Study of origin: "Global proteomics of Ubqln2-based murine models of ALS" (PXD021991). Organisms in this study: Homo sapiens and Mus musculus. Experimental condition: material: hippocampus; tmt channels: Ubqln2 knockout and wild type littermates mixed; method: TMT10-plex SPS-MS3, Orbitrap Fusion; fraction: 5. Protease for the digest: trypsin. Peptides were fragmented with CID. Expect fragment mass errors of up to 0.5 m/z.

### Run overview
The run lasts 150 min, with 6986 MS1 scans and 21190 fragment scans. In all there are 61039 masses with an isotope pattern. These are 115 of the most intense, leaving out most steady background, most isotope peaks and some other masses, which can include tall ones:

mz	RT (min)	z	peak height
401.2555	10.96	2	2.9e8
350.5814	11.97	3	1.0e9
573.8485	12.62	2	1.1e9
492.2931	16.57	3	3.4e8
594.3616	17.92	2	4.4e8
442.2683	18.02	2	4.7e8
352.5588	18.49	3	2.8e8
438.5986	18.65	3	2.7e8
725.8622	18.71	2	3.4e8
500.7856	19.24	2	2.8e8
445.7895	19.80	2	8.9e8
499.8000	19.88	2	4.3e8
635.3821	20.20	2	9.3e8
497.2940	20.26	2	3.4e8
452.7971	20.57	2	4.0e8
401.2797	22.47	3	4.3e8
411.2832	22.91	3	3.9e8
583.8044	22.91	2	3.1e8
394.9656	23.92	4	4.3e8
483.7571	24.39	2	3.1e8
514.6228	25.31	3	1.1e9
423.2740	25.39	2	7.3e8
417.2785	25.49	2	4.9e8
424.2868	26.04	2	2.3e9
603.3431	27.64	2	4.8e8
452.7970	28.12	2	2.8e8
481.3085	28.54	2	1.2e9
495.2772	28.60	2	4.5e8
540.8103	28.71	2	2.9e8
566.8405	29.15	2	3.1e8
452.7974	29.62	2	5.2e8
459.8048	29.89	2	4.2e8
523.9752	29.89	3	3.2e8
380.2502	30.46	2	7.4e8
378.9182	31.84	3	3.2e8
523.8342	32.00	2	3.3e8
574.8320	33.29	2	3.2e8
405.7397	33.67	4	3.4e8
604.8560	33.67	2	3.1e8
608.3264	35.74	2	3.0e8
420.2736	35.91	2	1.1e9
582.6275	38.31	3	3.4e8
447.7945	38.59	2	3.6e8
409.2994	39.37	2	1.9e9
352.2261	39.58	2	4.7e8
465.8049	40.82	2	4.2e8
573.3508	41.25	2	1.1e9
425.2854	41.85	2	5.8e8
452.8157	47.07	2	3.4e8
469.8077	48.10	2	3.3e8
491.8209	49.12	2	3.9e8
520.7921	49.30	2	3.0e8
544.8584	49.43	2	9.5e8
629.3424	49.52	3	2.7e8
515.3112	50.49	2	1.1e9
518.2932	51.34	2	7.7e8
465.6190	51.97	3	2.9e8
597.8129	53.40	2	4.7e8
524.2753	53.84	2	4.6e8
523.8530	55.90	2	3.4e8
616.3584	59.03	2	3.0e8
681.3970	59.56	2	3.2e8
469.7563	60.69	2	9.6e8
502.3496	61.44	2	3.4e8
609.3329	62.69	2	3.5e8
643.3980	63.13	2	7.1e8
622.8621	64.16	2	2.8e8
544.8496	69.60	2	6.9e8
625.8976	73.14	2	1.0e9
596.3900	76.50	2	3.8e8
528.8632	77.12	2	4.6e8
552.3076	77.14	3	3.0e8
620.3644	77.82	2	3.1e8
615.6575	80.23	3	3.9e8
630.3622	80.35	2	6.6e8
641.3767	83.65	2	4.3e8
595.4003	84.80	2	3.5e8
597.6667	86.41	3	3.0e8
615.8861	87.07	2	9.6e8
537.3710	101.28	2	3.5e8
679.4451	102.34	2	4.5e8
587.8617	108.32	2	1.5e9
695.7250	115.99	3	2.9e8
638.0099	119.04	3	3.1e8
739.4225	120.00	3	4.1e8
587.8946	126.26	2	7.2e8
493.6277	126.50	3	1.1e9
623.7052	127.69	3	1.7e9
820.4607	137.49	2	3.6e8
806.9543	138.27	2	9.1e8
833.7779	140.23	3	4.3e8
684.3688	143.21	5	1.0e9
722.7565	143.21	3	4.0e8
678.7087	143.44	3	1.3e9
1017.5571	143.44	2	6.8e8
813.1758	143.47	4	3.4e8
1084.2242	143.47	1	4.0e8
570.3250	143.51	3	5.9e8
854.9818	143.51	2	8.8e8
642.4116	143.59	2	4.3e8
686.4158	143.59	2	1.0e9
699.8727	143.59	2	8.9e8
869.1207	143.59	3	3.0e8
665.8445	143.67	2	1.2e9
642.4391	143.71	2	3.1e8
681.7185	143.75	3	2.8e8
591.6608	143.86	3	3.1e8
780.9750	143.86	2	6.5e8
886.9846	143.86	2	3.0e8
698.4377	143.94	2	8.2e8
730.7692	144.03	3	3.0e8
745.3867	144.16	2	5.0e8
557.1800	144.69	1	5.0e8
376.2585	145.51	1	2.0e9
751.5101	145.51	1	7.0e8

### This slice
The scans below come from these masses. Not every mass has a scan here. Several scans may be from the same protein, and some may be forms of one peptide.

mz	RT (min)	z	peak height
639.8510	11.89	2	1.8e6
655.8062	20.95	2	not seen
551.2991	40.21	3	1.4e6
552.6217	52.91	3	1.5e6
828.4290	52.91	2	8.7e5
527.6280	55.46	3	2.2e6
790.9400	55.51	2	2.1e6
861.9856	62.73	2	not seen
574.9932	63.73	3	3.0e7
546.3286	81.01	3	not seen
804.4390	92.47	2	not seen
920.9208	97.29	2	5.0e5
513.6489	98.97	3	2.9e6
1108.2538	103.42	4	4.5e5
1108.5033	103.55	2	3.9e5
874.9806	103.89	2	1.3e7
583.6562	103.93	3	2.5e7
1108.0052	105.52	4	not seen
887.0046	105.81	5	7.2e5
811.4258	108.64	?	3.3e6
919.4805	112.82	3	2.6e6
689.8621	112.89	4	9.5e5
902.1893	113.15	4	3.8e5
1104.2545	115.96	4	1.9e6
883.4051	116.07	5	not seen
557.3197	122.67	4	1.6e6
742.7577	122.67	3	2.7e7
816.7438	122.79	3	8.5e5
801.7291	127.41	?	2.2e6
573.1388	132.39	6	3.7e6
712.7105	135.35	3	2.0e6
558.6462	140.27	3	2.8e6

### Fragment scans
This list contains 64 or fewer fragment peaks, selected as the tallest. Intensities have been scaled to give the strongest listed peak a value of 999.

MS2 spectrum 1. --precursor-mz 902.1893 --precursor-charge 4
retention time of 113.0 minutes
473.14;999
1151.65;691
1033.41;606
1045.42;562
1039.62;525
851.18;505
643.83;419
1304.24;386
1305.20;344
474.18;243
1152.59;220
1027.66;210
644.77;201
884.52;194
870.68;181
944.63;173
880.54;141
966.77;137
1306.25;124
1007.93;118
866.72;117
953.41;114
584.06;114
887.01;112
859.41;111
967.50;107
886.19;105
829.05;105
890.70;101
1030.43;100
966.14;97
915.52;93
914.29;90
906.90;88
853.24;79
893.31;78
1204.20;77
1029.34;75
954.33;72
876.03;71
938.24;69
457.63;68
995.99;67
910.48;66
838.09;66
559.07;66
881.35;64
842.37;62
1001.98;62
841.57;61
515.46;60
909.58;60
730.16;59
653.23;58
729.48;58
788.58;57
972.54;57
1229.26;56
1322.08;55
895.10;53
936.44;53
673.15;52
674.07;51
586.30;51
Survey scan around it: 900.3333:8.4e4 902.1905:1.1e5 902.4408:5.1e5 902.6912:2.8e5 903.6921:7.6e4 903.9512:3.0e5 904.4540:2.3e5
Potential peptides:
1) [TMT6plex]-AISNDALDSSTPGSEGSSPDAQEDVTGDSLPK[TMT6plex], 90%
Explained peaks: 473.14 = y2, 474.18 = y2 M+1, 586.30 = y3, 673.15 = y4, 730.16 = b5, 851.18 = y14++, 866.72 = b16++, 914.29 = b7, 953.41 = b18++, 966.77 = y17++, 1001.98 = b19++, 1029.34 = b8, 1045.42 = y8, 1151.65 = y21++

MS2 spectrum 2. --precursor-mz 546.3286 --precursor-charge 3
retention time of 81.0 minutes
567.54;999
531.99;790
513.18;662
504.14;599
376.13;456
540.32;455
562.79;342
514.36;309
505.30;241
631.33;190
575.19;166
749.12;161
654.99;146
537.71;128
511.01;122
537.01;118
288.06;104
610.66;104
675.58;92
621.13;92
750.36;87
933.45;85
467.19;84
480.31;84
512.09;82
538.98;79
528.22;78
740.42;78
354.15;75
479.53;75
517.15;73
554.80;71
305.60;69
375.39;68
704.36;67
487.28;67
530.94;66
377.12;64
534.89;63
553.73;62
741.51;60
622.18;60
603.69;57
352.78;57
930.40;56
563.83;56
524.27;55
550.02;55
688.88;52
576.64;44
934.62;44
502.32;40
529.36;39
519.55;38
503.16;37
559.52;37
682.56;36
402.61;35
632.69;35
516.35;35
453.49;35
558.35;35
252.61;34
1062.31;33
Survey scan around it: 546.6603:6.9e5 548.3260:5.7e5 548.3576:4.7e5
Potential peptides:
1) [TMT6plex]-VLAPPPEEAQK[TMT6plex], 99%
Explained peaks: 252.61 = y2++, 288.06 = y3++, 354.15 = b5++, 376.13 = y1, 377.12 = y1 M+1, 402.61 = b6++, 467.19 = b7++, 504.14 = y2, 505.30 = y2 M+1, 513.18 = b3, 531.99 = b8++, 540.32 = precursor-H2O+++, 562.79 = y8++, 567.54 = b9++, 575.19 = y3, 631.33 = b10++, 654.99 = y10++, 704.36 = y4, 930.40 = y6, 933.45 = b7, 934.62 = b7 M+1

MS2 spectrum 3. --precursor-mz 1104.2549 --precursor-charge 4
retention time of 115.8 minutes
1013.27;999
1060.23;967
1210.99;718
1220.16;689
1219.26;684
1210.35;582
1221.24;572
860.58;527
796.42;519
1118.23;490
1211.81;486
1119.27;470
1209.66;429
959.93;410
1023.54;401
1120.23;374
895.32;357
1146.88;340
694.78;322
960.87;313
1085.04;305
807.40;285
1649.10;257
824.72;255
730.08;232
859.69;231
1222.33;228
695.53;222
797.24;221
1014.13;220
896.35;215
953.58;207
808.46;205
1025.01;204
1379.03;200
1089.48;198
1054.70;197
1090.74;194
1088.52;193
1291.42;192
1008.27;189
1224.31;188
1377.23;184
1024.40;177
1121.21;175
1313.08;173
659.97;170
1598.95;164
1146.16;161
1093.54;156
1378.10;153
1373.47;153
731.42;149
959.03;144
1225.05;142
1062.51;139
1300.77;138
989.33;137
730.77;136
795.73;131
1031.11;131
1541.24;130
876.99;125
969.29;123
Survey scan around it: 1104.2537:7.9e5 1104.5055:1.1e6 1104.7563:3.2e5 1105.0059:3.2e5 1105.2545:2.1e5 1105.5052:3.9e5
Potential peptides:
1) [TMT6plex]-NPHVQQAAQNAAMGAAQGAMNQPQTQYSATPNYTYSNEM isolated at M+1, 75%
2) other, 25%
Explained peaks: 694.78 = b11++, 824.72 = b14++, 895.32 = b16++, 959.93 = b17++, 1023.54 = b19++, 1089.48 = b20++, 1118.23 = y9, 1146.16 = b21++, 1210.35 = b22++, 1219.26 = y10, 1373.47 = b25++

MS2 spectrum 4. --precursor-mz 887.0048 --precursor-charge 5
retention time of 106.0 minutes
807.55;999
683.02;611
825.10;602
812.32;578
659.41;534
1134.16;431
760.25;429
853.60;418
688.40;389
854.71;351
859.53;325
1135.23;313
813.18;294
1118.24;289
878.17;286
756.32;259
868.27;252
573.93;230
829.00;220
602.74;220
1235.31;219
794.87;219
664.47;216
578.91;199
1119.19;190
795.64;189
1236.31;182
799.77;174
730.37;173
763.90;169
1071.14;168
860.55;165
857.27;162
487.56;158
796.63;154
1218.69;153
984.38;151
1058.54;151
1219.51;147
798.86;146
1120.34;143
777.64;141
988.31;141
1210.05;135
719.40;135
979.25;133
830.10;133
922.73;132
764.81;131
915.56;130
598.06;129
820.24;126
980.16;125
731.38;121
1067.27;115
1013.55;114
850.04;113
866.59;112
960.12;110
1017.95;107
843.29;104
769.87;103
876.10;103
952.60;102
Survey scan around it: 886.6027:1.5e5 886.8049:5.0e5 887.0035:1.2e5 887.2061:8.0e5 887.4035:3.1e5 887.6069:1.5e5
Potential peptides:
1) [TMT6plex]-NPHVQQAAQNAAMGAAQGAMNQPQTQYSATPNYTYSNEM[Oxidation] isolated at M+2, 75%
2) [TMT6plex]-NPHVQQAAQNAAMGAAQGAM[Oxidation]NQPQTQYSATPNYTYSNEM isolated at M+2, 10%
3) [TMT6plex]-NPHVQQAAQNAAM[Oxidation]GAAQGAMNQPQTQYSATPNYTYSNEM isolated at M+2, 5%
Explained peaks (top candidate): 659.41 = b10++ or y5, 730.37 = b12++, 760.25 = y6, 1134.16 = y9, 1135.23 = y9 M+1, 1210.05 = b22++, 1235.31 = y10, 1236.31 = y10 M+1

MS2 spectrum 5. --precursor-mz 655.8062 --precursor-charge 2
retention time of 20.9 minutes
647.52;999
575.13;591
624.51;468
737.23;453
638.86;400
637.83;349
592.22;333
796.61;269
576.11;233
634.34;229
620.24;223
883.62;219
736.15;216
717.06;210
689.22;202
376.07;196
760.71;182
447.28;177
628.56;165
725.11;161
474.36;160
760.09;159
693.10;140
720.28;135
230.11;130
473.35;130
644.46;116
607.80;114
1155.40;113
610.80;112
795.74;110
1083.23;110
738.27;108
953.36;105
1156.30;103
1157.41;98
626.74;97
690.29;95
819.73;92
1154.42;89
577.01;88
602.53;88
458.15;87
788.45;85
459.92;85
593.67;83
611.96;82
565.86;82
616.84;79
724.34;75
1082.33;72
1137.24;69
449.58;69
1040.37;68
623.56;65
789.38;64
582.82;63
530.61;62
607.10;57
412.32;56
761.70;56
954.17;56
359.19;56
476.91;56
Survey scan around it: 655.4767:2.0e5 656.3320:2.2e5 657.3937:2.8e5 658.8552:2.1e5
Potential peptides:
1) [TMT6plex]-ETDNVC[Carbamidomethyl]GMR, 90%
Explained peaks: 359.19 = b1, 459.92 = b2, 476.91 = y8++, 575.13 = b3, 576.11 = b3 M+1, 647.52 = precursor-NH3++, 689.22 = b4, 690.29 = b4 M+1, 736.15 = y6, 788.45 = b5

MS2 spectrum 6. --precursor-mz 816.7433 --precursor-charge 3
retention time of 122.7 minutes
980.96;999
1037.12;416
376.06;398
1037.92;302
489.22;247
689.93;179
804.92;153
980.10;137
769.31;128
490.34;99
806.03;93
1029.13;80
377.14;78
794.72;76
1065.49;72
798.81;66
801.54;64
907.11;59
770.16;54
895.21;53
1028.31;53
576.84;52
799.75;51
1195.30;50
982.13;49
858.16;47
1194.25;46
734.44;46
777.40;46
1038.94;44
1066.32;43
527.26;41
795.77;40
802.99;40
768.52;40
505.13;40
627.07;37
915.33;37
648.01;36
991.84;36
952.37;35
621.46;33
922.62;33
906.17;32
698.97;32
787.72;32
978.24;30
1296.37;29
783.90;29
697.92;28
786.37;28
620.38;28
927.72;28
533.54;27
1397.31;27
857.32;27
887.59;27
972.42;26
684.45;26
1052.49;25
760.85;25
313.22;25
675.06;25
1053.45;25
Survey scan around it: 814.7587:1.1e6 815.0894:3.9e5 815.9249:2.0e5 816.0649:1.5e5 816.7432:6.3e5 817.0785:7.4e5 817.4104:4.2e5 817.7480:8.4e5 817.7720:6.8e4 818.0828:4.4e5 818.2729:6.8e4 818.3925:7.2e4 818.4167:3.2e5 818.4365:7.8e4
Potential peptides:
1) [TMT6plex]-DNFSTTGIETTC[Carbamidomethyl]ASNMLK[TMT6plex], 99%
Explained peaks: 376.06 = y1, 377.14 = y1 M+1, 489.22 = y2, 490.34 = y2 M+1, 620.38 = y3, 689.93 = b11-H2O++, 734.44 = y4, 895.21 = b6, 952.37 = b7, 980.10 = b16++, 1037.12 = b17++, 1065.49 = b8, 1066.32 = b8 M+1

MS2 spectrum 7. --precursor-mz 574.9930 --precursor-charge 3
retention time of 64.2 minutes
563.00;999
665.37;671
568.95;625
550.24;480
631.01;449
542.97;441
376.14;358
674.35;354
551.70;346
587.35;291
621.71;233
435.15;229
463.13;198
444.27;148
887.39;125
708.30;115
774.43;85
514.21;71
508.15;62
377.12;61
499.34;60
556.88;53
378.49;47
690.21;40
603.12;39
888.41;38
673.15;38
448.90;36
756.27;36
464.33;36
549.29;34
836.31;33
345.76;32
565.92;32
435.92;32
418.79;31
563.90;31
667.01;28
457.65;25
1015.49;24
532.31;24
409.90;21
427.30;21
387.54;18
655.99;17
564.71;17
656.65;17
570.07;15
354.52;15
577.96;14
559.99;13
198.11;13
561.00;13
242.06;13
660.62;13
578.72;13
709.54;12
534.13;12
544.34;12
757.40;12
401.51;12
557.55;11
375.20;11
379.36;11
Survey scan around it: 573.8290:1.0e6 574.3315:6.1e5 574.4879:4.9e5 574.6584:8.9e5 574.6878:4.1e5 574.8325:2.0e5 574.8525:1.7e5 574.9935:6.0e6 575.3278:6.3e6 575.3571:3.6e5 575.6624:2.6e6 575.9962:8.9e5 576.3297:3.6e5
Potential peptides:
1) [TMT6plex]-VSEQTLQSASSK[TMT6plex], 99%
Explained peaks: 376.14 = y1, 377.12 = y1 M+1, 418.79 = y6++, 435.15 = b6-H2O++, 444.27 = b6++, 463.13 = y2, 499.34 = b7-H2O++, 508.15 = b7++, 532.31 = y3-H2O, 542.97 = b8-H2O++, 550.24 = y3, 551.70 = b8++, 568.95 = precursor-H2O+++, 587.35 = b9++, 621.71 = b10-H2O++, 631.01 = b10++, 665.37 = b11-H2O++, 673.15 = b4, 674.35 = b11++, 690.21 = y5-H2O, 708.30 = y5, 756.27 = b5-H2O, 757.40 = b5-H2O M+1, 774.43 = b5, 836.31 = y6, 887.39 = b6, 888.41 = b6 M+1, 1015.49 = b7

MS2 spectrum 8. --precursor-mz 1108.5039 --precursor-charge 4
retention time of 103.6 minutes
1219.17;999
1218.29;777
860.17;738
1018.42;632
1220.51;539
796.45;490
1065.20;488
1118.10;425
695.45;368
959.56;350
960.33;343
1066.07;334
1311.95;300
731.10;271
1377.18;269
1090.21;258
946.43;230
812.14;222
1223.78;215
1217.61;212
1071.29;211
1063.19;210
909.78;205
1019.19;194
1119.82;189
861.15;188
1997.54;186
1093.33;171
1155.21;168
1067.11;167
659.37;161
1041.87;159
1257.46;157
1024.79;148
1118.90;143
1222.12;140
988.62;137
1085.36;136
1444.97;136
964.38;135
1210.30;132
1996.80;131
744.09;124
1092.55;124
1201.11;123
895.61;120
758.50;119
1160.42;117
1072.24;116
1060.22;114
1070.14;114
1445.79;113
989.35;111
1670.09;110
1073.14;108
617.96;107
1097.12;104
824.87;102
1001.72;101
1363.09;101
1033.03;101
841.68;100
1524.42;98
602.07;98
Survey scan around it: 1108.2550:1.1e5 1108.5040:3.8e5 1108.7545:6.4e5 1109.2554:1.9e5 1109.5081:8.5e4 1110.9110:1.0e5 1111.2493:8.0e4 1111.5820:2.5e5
Potential peptides:
1) [TMT6plex]-NPHVQQAAQNAAMGAAQGAM[Oxidation]NQPQTQYSATPNYTYSNEM isolated at M+2, 65%
2) [TMT6plex]-NPHVQQAAQN[Deamidated]AAMGAAQGAM[Oxidation]NQPQTQYSATPNYTYSNEM isolated at M+1, 10%
3) [TMT6plex]-N[Deamidated]PHVQQAAQNAAMGAAQGAM[Oxidation]NQPQTQYSATPNYTYSNEM isolated at M+1, 5%
4) other, 20%
Explained peaks (top candidate): 602.07 = b9++, 659.37 = b10++, 744.09 = y6, 860.17 = b15++, 959.56 = b17++, 1097.12 = b20++, 1118.10 = y9, 1118.90 = y9 M+1, 1218.29 = b22++, 1219.17 = y10, 1257.46 = b23-H2O++, 1377.18 = y12, 1444.97 = b26++

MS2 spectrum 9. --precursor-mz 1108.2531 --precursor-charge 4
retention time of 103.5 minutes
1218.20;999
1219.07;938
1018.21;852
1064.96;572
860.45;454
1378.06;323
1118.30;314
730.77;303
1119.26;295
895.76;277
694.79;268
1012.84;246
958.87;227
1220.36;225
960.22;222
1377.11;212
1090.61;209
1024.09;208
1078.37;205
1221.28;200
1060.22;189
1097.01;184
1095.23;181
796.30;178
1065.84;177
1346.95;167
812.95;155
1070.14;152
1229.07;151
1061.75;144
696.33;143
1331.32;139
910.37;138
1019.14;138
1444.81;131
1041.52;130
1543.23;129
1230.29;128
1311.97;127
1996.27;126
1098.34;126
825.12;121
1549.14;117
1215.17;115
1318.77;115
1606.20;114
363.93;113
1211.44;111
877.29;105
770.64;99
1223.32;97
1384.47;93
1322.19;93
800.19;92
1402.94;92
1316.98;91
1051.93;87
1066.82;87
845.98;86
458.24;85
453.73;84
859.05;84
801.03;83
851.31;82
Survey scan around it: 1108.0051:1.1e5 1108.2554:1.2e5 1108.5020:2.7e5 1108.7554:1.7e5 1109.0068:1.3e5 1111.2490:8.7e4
Potential peptides:
1) [TMT6plex]-NPHVQQAAQN[Deamidated]AAMGAAQGAM[Oxidation]NQPQTQYSATPNYTYSNEM, 30%
2) [TMT6plex]-N[Deamidated]PHVQQAAQNAAMGAAQGAM[Oxidation]NQPQTQYSATPNYTYSNEM, 20%
3) [TMT6plex]-NPHVQQAAQNAAMGAAQGAM[Oxidation]NQPQTQYSATPNYTYSNEM isolated at M+1, 20%
4) [TMT6plex]-NPHVQQAAQ[Deamidated]NAAMGAAQGAM[Oxidation]NQPQTQYSATPNYTYSNEM, 5%
5) other, 25%
Explained peaks (top candidate): 730.77 = b12++, 796.30 = b13++, 860.45 = b15++, 895.76 = b16++, 960.22 = b17++, 1024.09 = b19++, 1118.30 = y9, 1218.20 = b22++, 1331.32 = b24++, 1377.11 = y12, 1606.20 = b29++

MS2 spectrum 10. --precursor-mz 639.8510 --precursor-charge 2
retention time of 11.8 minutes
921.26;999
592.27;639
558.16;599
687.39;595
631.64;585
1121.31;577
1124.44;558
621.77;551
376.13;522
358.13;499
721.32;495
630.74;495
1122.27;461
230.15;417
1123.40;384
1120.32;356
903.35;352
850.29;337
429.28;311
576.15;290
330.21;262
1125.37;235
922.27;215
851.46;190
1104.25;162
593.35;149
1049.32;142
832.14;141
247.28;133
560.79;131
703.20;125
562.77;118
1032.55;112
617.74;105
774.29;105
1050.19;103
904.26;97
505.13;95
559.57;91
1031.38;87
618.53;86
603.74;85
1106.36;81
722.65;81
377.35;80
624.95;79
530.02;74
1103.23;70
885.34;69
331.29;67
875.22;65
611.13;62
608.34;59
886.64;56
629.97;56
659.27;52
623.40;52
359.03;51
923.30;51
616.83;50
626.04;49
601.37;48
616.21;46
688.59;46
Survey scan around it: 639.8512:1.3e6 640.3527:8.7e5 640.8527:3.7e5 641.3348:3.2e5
Potential peptides:
1) [TMT6plex]-QAEESEK[TMT6plex], 99%
Explained peaks: 330.21 = a1, 358.13 = b1, 359.03 = b1 M+1, 376.13 = y1, 429.28 = b2, 505.13 = y2, 558.16 = b3, 592.27 = y3, 593.35 = y3 M+1, 630.74 = precursor-H2O++, 631.64 = precursor-NH3++, 659.27 = a4, 687.39 = b4, 721.32 = y4, 774.29 = b5, 850.29 = y5, 851.46 = y5 M+1, 885.34 = b6-H2O, 903.35 = b6, 904.26 = b6 M+1, 921.26 = y6, 922.27 = y6 M+1

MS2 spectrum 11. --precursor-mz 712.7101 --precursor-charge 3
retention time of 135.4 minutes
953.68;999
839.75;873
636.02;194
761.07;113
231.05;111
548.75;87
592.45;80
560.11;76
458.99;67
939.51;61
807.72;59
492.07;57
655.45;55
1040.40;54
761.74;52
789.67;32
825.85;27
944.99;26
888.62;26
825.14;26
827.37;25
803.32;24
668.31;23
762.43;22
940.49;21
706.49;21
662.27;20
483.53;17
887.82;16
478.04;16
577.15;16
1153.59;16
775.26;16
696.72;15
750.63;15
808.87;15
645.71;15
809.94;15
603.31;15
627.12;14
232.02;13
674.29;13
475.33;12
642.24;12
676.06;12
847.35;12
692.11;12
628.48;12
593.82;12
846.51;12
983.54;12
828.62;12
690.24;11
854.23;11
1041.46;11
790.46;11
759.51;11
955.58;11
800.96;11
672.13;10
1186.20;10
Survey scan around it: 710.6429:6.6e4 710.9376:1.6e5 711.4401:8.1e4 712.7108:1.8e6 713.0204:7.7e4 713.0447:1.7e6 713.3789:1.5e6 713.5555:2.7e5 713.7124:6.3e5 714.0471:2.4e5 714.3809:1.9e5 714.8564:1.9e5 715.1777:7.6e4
Potential peptides:
1) [TMT6plex]-SVVLMSHLGRPDGVPMPD, 99%
Explained peaks: 231.05 = y2, 458.99 = y4, 548.75 = b8++, 560.11 = b14+++, 592.45 = b15+++, 636.02 = b16+++, 655.45 = b10++, 761.07 = b12++, 827.37 = y8, 839.75 = b14++, 953.68 = b16++, 1040.40 = y10, 1041.46 = y10 M+1

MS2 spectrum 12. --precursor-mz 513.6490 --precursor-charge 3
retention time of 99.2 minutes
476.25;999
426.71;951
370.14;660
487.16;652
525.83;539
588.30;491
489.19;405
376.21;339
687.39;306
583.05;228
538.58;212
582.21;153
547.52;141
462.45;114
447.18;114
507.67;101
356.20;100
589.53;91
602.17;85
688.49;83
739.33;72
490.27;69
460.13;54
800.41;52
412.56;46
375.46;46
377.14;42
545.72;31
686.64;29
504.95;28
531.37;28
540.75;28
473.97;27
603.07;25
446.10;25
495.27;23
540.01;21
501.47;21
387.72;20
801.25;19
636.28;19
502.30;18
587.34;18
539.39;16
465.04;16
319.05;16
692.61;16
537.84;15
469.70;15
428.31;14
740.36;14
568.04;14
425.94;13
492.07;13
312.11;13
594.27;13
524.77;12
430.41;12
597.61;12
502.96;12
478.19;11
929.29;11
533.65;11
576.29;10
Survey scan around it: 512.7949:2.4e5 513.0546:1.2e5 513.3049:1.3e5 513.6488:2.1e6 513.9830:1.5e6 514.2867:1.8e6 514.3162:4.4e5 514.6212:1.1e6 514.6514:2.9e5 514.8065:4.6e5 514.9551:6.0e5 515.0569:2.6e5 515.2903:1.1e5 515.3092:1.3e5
Potential peptides:
1) [TMT6plex]-DDAAHLVVLK[TMT6plex], 99%
Explained peaks: 370.14 = b5++, 376.21 = y1, 377.14 = y1 M+1, 426.71 = b6++, 460.13 = b2, 476.25 = b7++, 489.19 = y2, 490.27 = y2 M+1, 504.95 = y7++, 507.67 = precursor-H2O+++, 525.83 = b8++, 540.75 = y8++, 582.21 = b9++, 588.30 = y3, 602.17 = b4, 603.07 = b4 M+1, 687.39 = y4, 688.49 = y4 M+1, 739.33 = b5, 740.36 = b5 M+1, 800.41 = y5, 801.25 = y5 M+1

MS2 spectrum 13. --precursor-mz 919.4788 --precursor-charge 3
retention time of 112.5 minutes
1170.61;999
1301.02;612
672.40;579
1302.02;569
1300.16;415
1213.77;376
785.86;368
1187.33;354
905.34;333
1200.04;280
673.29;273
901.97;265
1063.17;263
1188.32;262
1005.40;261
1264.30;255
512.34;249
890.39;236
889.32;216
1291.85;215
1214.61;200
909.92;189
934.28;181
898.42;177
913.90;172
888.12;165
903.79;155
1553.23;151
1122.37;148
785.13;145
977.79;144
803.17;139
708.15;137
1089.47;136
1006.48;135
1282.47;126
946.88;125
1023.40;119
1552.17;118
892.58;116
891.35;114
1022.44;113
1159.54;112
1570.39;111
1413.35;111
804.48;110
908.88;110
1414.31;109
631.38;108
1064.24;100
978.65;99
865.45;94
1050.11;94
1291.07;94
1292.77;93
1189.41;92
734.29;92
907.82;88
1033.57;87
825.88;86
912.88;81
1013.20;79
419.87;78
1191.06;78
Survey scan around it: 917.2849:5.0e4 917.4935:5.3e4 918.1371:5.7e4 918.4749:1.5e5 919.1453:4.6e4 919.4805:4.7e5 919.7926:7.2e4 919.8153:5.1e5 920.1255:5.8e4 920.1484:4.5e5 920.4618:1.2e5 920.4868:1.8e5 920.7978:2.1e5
Potential peptides:
1) [TMT6plex]-TSPC[Carbamidomethyl]QSPTVPEYSAPSLPIRPSR, 90%
Explained peaks: 419.87 = y7++, 672.40 = y12++, 785.86 = y14++, 890.39 = b6, 891.35 = b6 M+1, 934.28 = y17++, 977.79 = y18++, 1022.44 = y9, 1187.33 = b9, 1188.32 = b9 M+1, 1200.04 = b20++, 1213.77 = y22++, 1291.85 = b22++

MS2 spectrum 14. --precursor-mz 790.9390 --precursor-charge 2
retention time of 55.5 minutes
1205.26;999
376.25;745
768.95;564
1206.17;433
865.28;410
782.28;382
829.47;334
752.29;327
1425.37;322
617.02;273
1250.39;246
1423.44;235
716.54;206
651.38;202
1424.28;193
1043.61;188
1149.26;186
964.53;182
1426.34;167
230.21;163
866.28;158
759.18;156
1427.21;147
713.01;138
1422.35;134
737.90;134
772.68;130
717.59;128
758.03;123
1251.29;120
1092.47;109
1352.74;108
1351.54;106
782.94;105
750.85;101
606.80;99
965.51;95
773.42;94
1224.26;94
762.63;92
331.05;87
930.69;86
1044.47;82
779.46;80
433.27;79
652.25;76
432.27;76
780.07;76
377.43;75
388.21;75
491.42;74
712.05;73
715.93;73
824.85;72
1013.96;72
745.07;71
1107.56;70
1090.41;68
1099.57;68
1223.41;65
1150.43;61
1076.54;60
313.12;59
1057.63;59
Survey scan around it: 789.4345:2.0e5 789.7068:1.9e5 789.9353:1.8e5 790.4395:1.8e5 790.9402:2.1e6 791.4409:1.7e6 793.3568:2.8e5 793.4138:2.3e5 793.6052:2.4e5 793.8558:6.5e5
Potential peptides:
1) [TMT6plex]-TTGQVLTC[Carbamidomethyl]DK[TMT6plex], 99%
Explained peaks: 331.05 = b1, 376.25 = y1, 377.43 = y1 M+1, 432.27 = b2, 433.27 = y5++, 491.42 = y2, 617.02 = b4 or y9-H2O++, 651.38 = y3, 652.25 = y3 M+1, 716.54 = b5, 752.29 = y4, 782.28 = precursor-H2O++, 829.47 = b6, 865.28 = y5, 866.28 = y5 M+1, 930.69 = b7, 964.53 = y6, 965.51 = y6 M+1, 1090.41 = b8, 1092.47 = y7, 1205.26 = b9, 1206.17 = b9 M+1, 1250.39 = y9, 1251.29 = y9 M+1

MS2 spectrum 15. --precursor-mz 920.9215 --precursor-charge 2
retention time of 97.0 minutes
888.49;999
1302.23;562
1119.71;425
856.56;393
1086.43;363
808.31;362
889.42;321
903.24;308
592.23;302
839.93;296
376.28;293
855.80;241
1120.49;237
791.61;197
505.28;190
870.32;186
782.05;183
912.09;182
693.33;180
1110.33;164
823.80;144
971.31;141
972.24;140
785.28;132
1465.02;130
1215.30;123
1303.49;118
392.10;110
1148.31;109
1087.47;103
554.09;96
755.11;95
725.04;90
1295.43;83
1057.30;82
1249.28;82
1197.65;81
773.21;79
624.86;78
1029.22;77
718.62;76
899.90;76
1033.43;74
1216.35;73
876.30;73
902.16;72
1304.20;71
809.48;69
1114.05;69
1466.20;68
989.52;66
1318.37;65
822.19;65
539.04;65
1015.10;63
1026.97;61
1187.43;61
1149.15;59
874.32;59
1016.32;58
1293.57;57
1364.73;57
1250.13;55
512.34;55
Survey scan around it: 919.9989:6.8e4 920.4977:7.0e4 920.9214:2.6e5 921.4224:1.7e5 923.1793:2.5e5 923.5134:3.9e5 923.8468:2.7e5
Potential peptides:
1) YDLFSEDYDTSEK[TMT6plex], 99%
Explained peaks: 376.28 = y1, 392.10 = b3, 505.28 = y2, 539.04 = b4, 592.23 = y3, 693.33 = y4, 755.11 = b6, 782.05 = y11++, 808.31 = y5, 809.48 = y5 M+1, 870.32 = b7, 912.09 = precursor-H2O++, 971.31 = y6, 1033.43 = b8, 1086.43 = y7, 1087.47 = y7 M+1, 1148.31 = b9, 1149.15 = b9 M+1, 1249.28 = b10, 1250.13 = b10 M+1, 1318.37 = b11-H2O

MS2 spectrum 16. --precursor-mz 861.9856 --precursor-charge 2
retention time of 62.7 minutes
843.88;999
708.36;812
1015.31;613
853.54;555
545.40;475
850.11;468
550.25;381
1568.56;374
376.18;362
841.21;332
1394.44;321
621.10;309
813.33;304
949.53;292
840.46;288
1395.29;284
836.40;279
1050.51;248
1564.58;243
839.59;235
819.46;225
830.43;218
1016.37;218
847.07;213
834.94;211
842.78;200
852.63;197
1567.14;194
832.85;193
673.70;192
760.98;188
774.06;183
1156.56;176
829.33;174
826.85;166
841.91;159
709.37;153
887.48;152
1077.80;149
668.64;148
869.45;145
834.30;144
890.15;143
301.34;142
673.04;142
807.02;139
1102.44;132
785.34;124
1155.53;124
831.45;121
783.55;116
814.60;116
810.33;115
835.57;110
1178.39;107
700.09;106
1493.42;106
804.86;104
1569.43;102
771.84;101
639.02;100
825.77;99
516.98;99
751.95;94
Same neutral mass as scan 7, in a different charge state, but 2 min earlier. Recurring here: that scan's b6, y1, y3, y5 and y6.
Potential peptides:
1) [TMT6plex]-VSEQTLQSASSK[TMT6plex], 99%
Explained peaks: 376.18 = y1, 545.40 = b3, 550.25 = y3, 621.10 = y4, 708.36 = y5, 709.37 = y5 M+1, 836.40 = y6, 869.45 = b6-H2O, 887.48 = b6, 949.53 = y7, 1050.51 = y8, 1102.44 = b8, 1155.53 = b9-H2O, 1156.56 = b9-NH3

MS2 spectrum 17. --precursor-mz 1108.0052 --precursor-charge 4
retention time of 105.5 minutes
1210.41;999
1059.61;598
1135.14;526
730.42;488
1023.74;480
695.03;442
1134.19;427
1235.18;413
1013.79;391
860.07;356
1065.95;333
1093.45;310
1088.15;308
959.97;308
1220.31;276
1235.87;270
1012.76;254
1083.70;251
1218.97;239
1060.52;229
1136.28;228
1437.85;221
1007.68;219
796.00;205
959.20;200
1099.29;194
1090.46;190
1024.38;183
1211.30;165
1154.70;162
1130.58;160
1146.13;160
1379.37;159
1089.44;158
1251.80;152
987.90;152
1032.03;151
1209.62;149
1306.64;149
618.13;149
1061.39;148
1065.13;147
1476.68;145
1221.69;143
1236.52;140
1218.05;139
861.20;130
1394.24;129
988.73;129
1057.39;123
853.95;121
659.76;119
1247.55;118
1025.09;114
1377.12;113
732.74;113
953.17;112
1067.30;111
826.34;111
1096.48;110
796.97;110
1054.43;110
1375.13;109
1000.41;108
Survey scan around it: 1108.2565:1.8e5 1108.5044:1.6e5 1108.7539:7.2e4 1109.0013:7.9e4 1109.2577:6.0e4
Potential peptides:
1) [TMT6plex]-NPHVQQAAQNAAMGAAQGAMNQPQTQYSATPNYTYSNEM[Oxidation], 75%
2) [TMT6plex]-NPHVQQAAQNAAMGAAQGAM[Oxidation]NQPQTQYSATPNYTYSNEM, 10%
Explained peaks (top candidate): 695.03 = b11++, 730.42 = b12++, 796.00 = b13++, 860.07 = b15++, 987.90 = b18++, 1023.74 = b19++, 1057.39 = b8-H2O, 1134.19 = y9, 1146.13 = b21++, 1210.41 = b22++, 1235.18 = y10

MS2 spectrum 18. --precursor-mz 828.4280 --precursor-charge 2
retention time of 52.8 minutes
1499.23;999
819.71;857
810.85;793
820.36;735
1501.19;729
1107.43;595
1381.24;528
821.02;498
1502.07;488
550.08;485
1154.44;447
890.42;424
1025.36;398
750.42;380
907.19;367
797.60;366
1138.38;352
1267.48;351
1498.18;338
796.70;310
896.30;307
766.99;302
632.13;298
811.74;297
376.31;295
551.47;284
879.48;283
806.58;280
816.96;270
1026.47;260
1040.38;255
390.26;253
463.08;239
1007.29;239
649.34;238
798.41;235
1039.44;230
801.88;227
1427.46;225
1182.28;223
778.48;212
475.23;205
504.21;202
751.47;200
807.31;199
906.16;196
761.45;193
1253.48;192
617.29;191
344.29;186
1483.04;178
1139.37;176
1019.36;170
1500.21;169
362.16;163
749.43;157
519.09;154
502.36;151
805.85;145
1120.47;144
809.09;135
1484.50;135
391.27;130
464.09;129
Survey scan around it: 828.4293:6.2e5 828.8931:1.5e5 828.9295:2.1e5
Potential peptides:
1) [TMT6plex]-C[Carbamidomethyl]LNC[Carbamidomethyl]ETVSSK[TMT6plex], 99%
Explained peaks: 362.16 = a1, 376.31 = y1, 390.26 = b1, 463.08 = y2, 475.23 = a2, 550.08 = y3, 617.29 = b3, 649.34 = y4, 749.43 = a4, 750.42 = y5, 751.47 = y5 M+1, 819.71 = precursor-H2O++, 820.36 = precursor-NH3++, 879.48 = y6, 1007.29 = b6, 1039.44 = y7

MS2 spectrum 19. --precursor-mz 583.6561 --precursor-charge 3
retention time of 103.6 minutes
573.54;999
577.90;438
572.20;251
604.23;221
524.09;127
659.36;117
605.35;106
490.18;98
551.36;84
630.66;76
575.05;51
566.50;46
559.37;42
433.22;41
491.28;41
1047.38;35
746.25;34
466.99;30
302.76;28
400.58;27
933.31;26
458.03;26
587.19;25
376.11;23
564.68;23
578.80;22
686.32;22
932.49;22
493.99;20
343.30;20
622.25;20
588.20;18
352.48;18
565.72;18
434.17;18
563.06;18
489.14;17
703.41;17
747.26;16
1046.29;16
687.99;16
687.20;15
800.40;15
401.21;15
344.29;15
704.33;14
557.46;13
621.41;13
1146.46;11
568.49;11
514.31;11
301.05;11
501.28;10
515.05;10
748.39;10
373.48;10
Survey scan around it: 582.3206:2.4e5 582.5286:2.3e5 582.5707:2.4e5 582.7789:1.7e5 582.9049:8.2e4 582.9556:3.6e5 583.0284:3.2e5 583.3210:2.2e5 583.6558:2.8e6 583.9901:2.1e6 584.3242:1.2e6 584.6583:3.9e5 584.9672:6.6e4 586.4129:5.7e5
Potential peptides:
1) [TMT6plex]-VC[Carbamidomethyl]VGTWNVNGGK[TMT6plex], 99%
Explained peaks: 302.76 = y4++, 376.11 = y1, 433.22 = y2, 490.18 = y3, 491.28 = y3 M+1, 524.09 = b7++, 572.20 = y9-H2O++, 573.54 = b8++, 577.90 = precursor-H2O+++, 587.19 = y4-NH3, 604.23 = y4, 605.35 = y4 M+1, 686.32 = y5-NH3, 746.25 = b5, 747.26 = b5 M+1, 932.49 = b6

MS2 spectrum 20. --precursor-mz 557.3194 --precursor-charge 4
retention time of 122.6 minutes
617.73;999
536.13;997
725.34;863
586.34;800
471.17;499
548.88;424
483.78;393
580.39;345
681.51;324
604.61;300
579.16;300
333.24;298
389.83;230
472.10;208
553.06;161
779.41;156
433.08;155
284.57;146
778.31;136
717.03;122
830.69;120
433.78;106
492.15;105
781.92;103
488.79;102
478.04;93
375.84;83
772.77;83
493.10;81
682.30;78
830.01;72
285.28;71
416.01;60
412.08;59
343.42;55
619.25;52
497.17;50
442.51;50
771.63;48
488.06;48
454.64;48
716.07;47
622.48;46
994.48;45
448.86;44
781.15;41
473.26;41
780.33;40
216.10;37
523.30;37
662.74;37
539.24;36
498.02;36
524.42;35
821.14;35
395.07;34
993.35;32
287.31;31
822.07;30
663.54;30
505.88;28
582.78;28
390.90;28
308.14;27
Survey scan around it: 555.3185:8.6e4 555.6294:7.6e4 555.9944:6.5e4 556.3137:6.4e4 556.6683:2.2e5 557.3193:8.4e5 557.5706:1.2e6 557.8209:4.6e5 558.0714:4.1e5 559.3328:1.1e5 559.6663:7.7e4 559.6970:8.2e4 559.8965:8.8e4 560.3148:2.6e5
Potential peptides:
1) [TMT6plex]-LQPPLSQYSVQALRPGSR, 99%
Explained peaks: 333.24 = b4++, 389.83 = b5++, 471.17 = b2, 472.10 = b2 M+1, 483.78 = y13+++, 492.15 = y9++, 536.13 = y10++, 553.06 = precursor-H2O++++, 586.34 = y16+++, 617.73 = y11++, 622.48 = b9++, 681.51 = y12++, 725.34 = y13++, 771.63 = b12++, 772.77 = y14-H2O++ or y14-NH3++, 778.31 = b5, 781.92 = y14++, 830.01 = y15++

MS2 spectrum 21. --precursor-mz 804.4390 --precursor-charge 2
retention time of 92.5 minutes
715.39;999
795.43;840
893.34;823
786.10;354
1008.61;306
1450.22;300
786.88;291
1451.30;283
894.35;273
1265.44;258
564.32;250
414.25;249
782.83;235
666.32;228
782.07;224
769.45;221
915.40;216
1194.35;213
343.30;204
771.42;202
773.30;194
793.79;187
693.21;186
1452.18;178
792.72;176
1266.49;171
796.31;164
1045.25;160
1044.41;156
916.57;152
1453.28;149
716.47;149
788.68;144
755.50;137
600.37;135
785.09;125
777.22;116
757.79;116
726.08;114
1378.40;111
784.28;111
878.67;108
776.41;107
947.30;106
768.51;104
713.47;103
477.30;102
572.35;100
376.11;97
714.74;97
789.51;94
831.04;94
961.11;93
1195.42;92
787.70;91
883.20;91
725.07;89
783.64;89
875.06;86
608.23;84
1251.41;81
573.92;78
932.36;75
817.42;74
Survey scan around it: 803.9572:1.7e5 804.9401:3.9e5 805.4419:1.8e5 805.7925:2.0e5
Potential peptides:
1) [TMT6plex]-LAWDAEESTK[TMT6plex], 99%
Explained peaks: 343.30 = b1, 376.11 = y1, 414.25 = b2, 477.30 = y2, 564.32 = y3, 572.35 = a3, 600.37 = b3, 693.21 = y4, 715.39 = b4, 716.47 = b4 M+1, 768.51 = b5-H2O, 786.10 = b5, 795.43 = precursor-H2O++, 893.34 = y6, 894.35 = y6 M+1, 915.40 = b6, 916.57 = b6 M+1, 1008.61 = y7, 1044.41 = b7, 1194.35 = y8, 1195.42 = y8 M+1, 1265.44 = y9, 1266.49 = y9 M+1

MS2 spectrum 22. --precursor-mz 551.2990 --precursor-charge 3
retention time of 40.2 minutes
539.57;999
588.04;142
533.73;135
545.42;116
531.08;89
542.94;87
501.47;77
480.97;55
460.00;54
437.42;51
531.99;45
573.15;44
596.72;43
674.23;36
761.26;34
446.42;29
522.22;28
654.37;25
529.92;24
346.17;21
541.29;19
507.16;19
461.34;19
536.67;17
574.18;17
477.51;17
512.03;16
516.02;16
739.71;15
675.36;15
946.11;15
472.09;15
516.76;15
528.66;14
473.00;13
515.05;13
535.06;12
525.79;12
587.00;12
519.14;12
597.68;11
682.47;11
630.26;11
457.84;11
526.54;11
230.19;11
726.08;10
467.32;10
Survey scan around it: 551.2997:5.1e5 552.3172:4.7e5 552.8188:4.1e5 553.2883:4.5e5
Potential peptides:
1) [TMT6plex]-ALSTTSTSTINGNR, 90%
Explained peaks: 346.17 = y3, 437.42 = b7-H2O++, 446.42 = b7++, 460.00 = y4, 531.08 = b9-H2O++, 545.42 = precursor-H2O+++, 573.15 = y5, 574.18 = y5 M+1, 588.04 = b10-H2O++, 596.72 = b10++, 674.23 = y6, 675.36 = y6 M+1, 761.26 = y7

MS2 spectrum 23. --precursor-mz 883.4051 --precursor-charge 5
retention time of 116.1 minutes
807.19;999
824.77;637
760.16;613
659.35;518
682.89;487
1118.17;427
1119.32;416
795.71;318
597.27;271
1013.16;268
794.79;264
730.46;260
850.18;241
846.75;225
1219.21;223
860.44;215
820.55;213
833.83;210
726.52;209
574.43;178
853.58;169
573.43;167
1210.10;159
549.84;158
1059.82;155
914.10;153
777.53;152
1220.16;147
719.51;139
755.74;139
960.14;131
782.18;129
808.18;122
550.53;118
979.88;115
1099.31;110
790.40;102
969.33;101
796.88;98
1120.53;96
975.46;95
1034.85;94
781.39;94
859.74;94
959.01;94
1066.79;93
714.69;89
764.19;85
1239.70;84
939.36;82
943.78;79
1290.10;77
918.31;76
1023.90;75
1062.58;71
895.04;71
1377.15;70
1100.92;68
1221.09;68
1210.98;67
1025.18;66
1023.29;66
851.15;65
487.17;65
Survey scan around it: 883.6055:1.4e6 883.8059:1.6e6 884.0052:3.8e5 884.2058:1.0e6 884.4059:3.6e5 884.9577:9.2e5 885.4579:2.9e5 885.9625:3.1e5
Potential peptides:
1) [TMT6plex]-NPHVQQAAQNAAMGAAQGAMNQPQTQYSATPNYTYSNEM, 90%
Explained peaks: 659.35 = b10++ or b4-H2O, 730.46 = b12++, 795.71 = b13++, 824.77 = b14++, 1023.90 = b19++, 1118.17 = y9, 1210.10 = b22++

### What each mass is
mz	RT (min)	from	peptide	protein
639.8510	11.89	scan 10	[TMT6plex]-QAEESEK[TMT6plex]	Qrsl1
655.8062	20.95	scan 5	[TMT6plex]-ETDNVC[Carbamidomethyl]GMR	Tnfrsf21
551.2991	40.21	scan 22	[TMT6plex]-ALSTTSTSTINGNR	Ccm2
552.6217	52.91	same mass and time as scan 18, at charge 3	[TMT6plex]-C[Carbamidomethyl]LNC[Carbamidomethyl]ETVSSK[TMT6plex]	Usp46
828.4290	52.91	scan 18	[TMT6plex]-C[Carbamidomethyl]LNC[Carbamidomethyl]ETVSSK[TMT6plex]	Usp46
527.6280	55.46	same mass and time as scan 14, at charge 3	[TMT6plex]-TTGQVLTC[Carbamidomethyl]DK[TMT6plex]	Tnfrsf21
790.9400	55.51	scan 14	[TMT6plex]-TTGQVLTC[Carbamidomethyl]DK[TMT6plex]	Tnfrsf21
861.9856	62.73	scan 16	[TMT6plex]-VSEQTLQSASSK[TMT6plex]	Synj1
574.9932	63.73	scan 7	[TMT6plex]-VSEQTLQSASSK[TMT6plex]	Synj1
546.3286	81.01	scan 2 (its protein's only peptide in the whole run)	[TMT6plex]-VLAPPPEEAQK[TMT6plex]	Nrbp2 (rests on one peptide)
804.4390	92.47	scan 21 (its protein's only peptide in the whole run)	[TMT6plex]-LAWDAEESTK[TMT6plex]	Mdm1 (rests on one peptide)
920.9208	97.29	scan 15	YDLFSEDYDTSEK[TMT6plex]	Synj1
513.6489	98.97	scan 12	[TMT6plex]-DDAAHLVVLK[TMT6plex]	Ccm2
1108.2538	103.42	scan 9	[TMT6plex]-NPHVQQAAQN[Deamidated]AAMGAAQGAM[Oxidation]NQPQTQYSATPNYTYSNEM (only a guess)	Scamp5, if the peptide is right
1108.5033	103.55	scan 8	[TMT6plex]-NPHVQQAAQNAAMGAAQGAM[Oxidation]NQPQTQYSATPNYTYSNEM isolated at M+2 (uncertain)	Scamp5, if the peptide is right
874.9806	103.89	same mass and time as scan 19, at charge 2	[TMT6plex]-VC[Carbamidomethyl]VGTWNVNGGK[TMT6plex]	Synj1
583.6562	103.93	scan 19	[TMT6plex]-VC[Carbamidomethyl]VGTWNVNGGK[TMT6plex]	Synj1
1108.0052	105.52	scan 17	[TMT6plex]-NPHVQQAAQNAAMGAAQGAMNQPQTQYSATPNYTYSNEM[Oxidation] (site uncertain)	Scamp5
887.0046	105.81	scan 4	[TMT6plex]-NPHVQQAAQNAAMGAAQGAMNQPQTQYSATPNYTYSNEM[Oxidation] isolated at M+2 (site uncertain)	Scamp5
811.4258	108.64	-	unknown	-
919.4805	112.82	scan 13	[TMT6plex]-TSPC[Carbamidomethyl]QSPTVPEYSAPSLPIRPSR	Synj1
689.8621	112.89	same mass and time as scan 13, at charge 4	[TMT6plex]-TSPC[Carbamidomethyl]QSPTVPEYSAPSLPIRPSR	Synj1
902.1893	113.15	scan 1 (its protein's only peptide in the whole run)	[TMT6plex]-AISNDALDSSTPGSEGSSPDAQEDVTGDSLPK[TMT6plex]	Map9 (rests on one peptide)
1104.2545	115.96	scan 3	[TMT6plex]-NPHVQQAAQNAAMGAAQGAMNQPQTQYSATPNYTYSNEM isolated at M+1 (uncertain)	Scamp5, if the peptide is right
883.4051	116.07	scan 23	[TMT6plex]-NPHVQQAAQNAAMGAAQGAMNQPQTQYSATPNYTYSNEM	Scamp5
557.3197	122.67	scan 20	[TMT6plex]-LQPPLSQYSVQALRPGSR	Tnr
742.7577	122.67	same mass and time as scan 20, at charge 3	[TMT6plex]-LQPPLSQYSVQALRPGSR	Tnr
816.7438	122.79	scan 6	[TMT6plex]-DNFSTTGIETTC[Carbamidomethyl]ASNMLK[TMT6plex]	Qrsl1
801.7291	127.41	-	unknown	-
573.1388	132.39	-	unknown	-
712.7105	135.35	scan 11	[TMT6plex]-SVVLMSHLGRPDGVPMPD	Pgk1
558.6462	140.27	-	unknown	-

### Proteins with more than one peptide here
- Scans 5 and 14: 2 peptides of Tumor necrosis factor receptor superfamily member 21 (Tnfrsf21, Q9EPU5). These scans cover residues 60-69 and 206-214 of its 655 residues.
- Scans 6 and 10: 2 peptides of Glutamyl-tRNA(Gln) amidotransferase subunit A, mitochondrial (Qrsl1, Q9CZN8). These scans cover residues 51-57 and 77-94 of its 525 residues.
- Scans 7, 13, 15, 16 and 19: 4 peptides of Synaptojanin-1 (Synj1, Q8CHC4). These scans cover residues 504-515, 535-546, 786-798 and 1048-1070 of its 1574 residues.
- Scans 12 and 22: 2 peptides of Cerebral cavernous malformations protein 2 homolog (Ccm2, Q8K2Y9). These scans cover residues 147-156 and 400-413 of its 453 residues.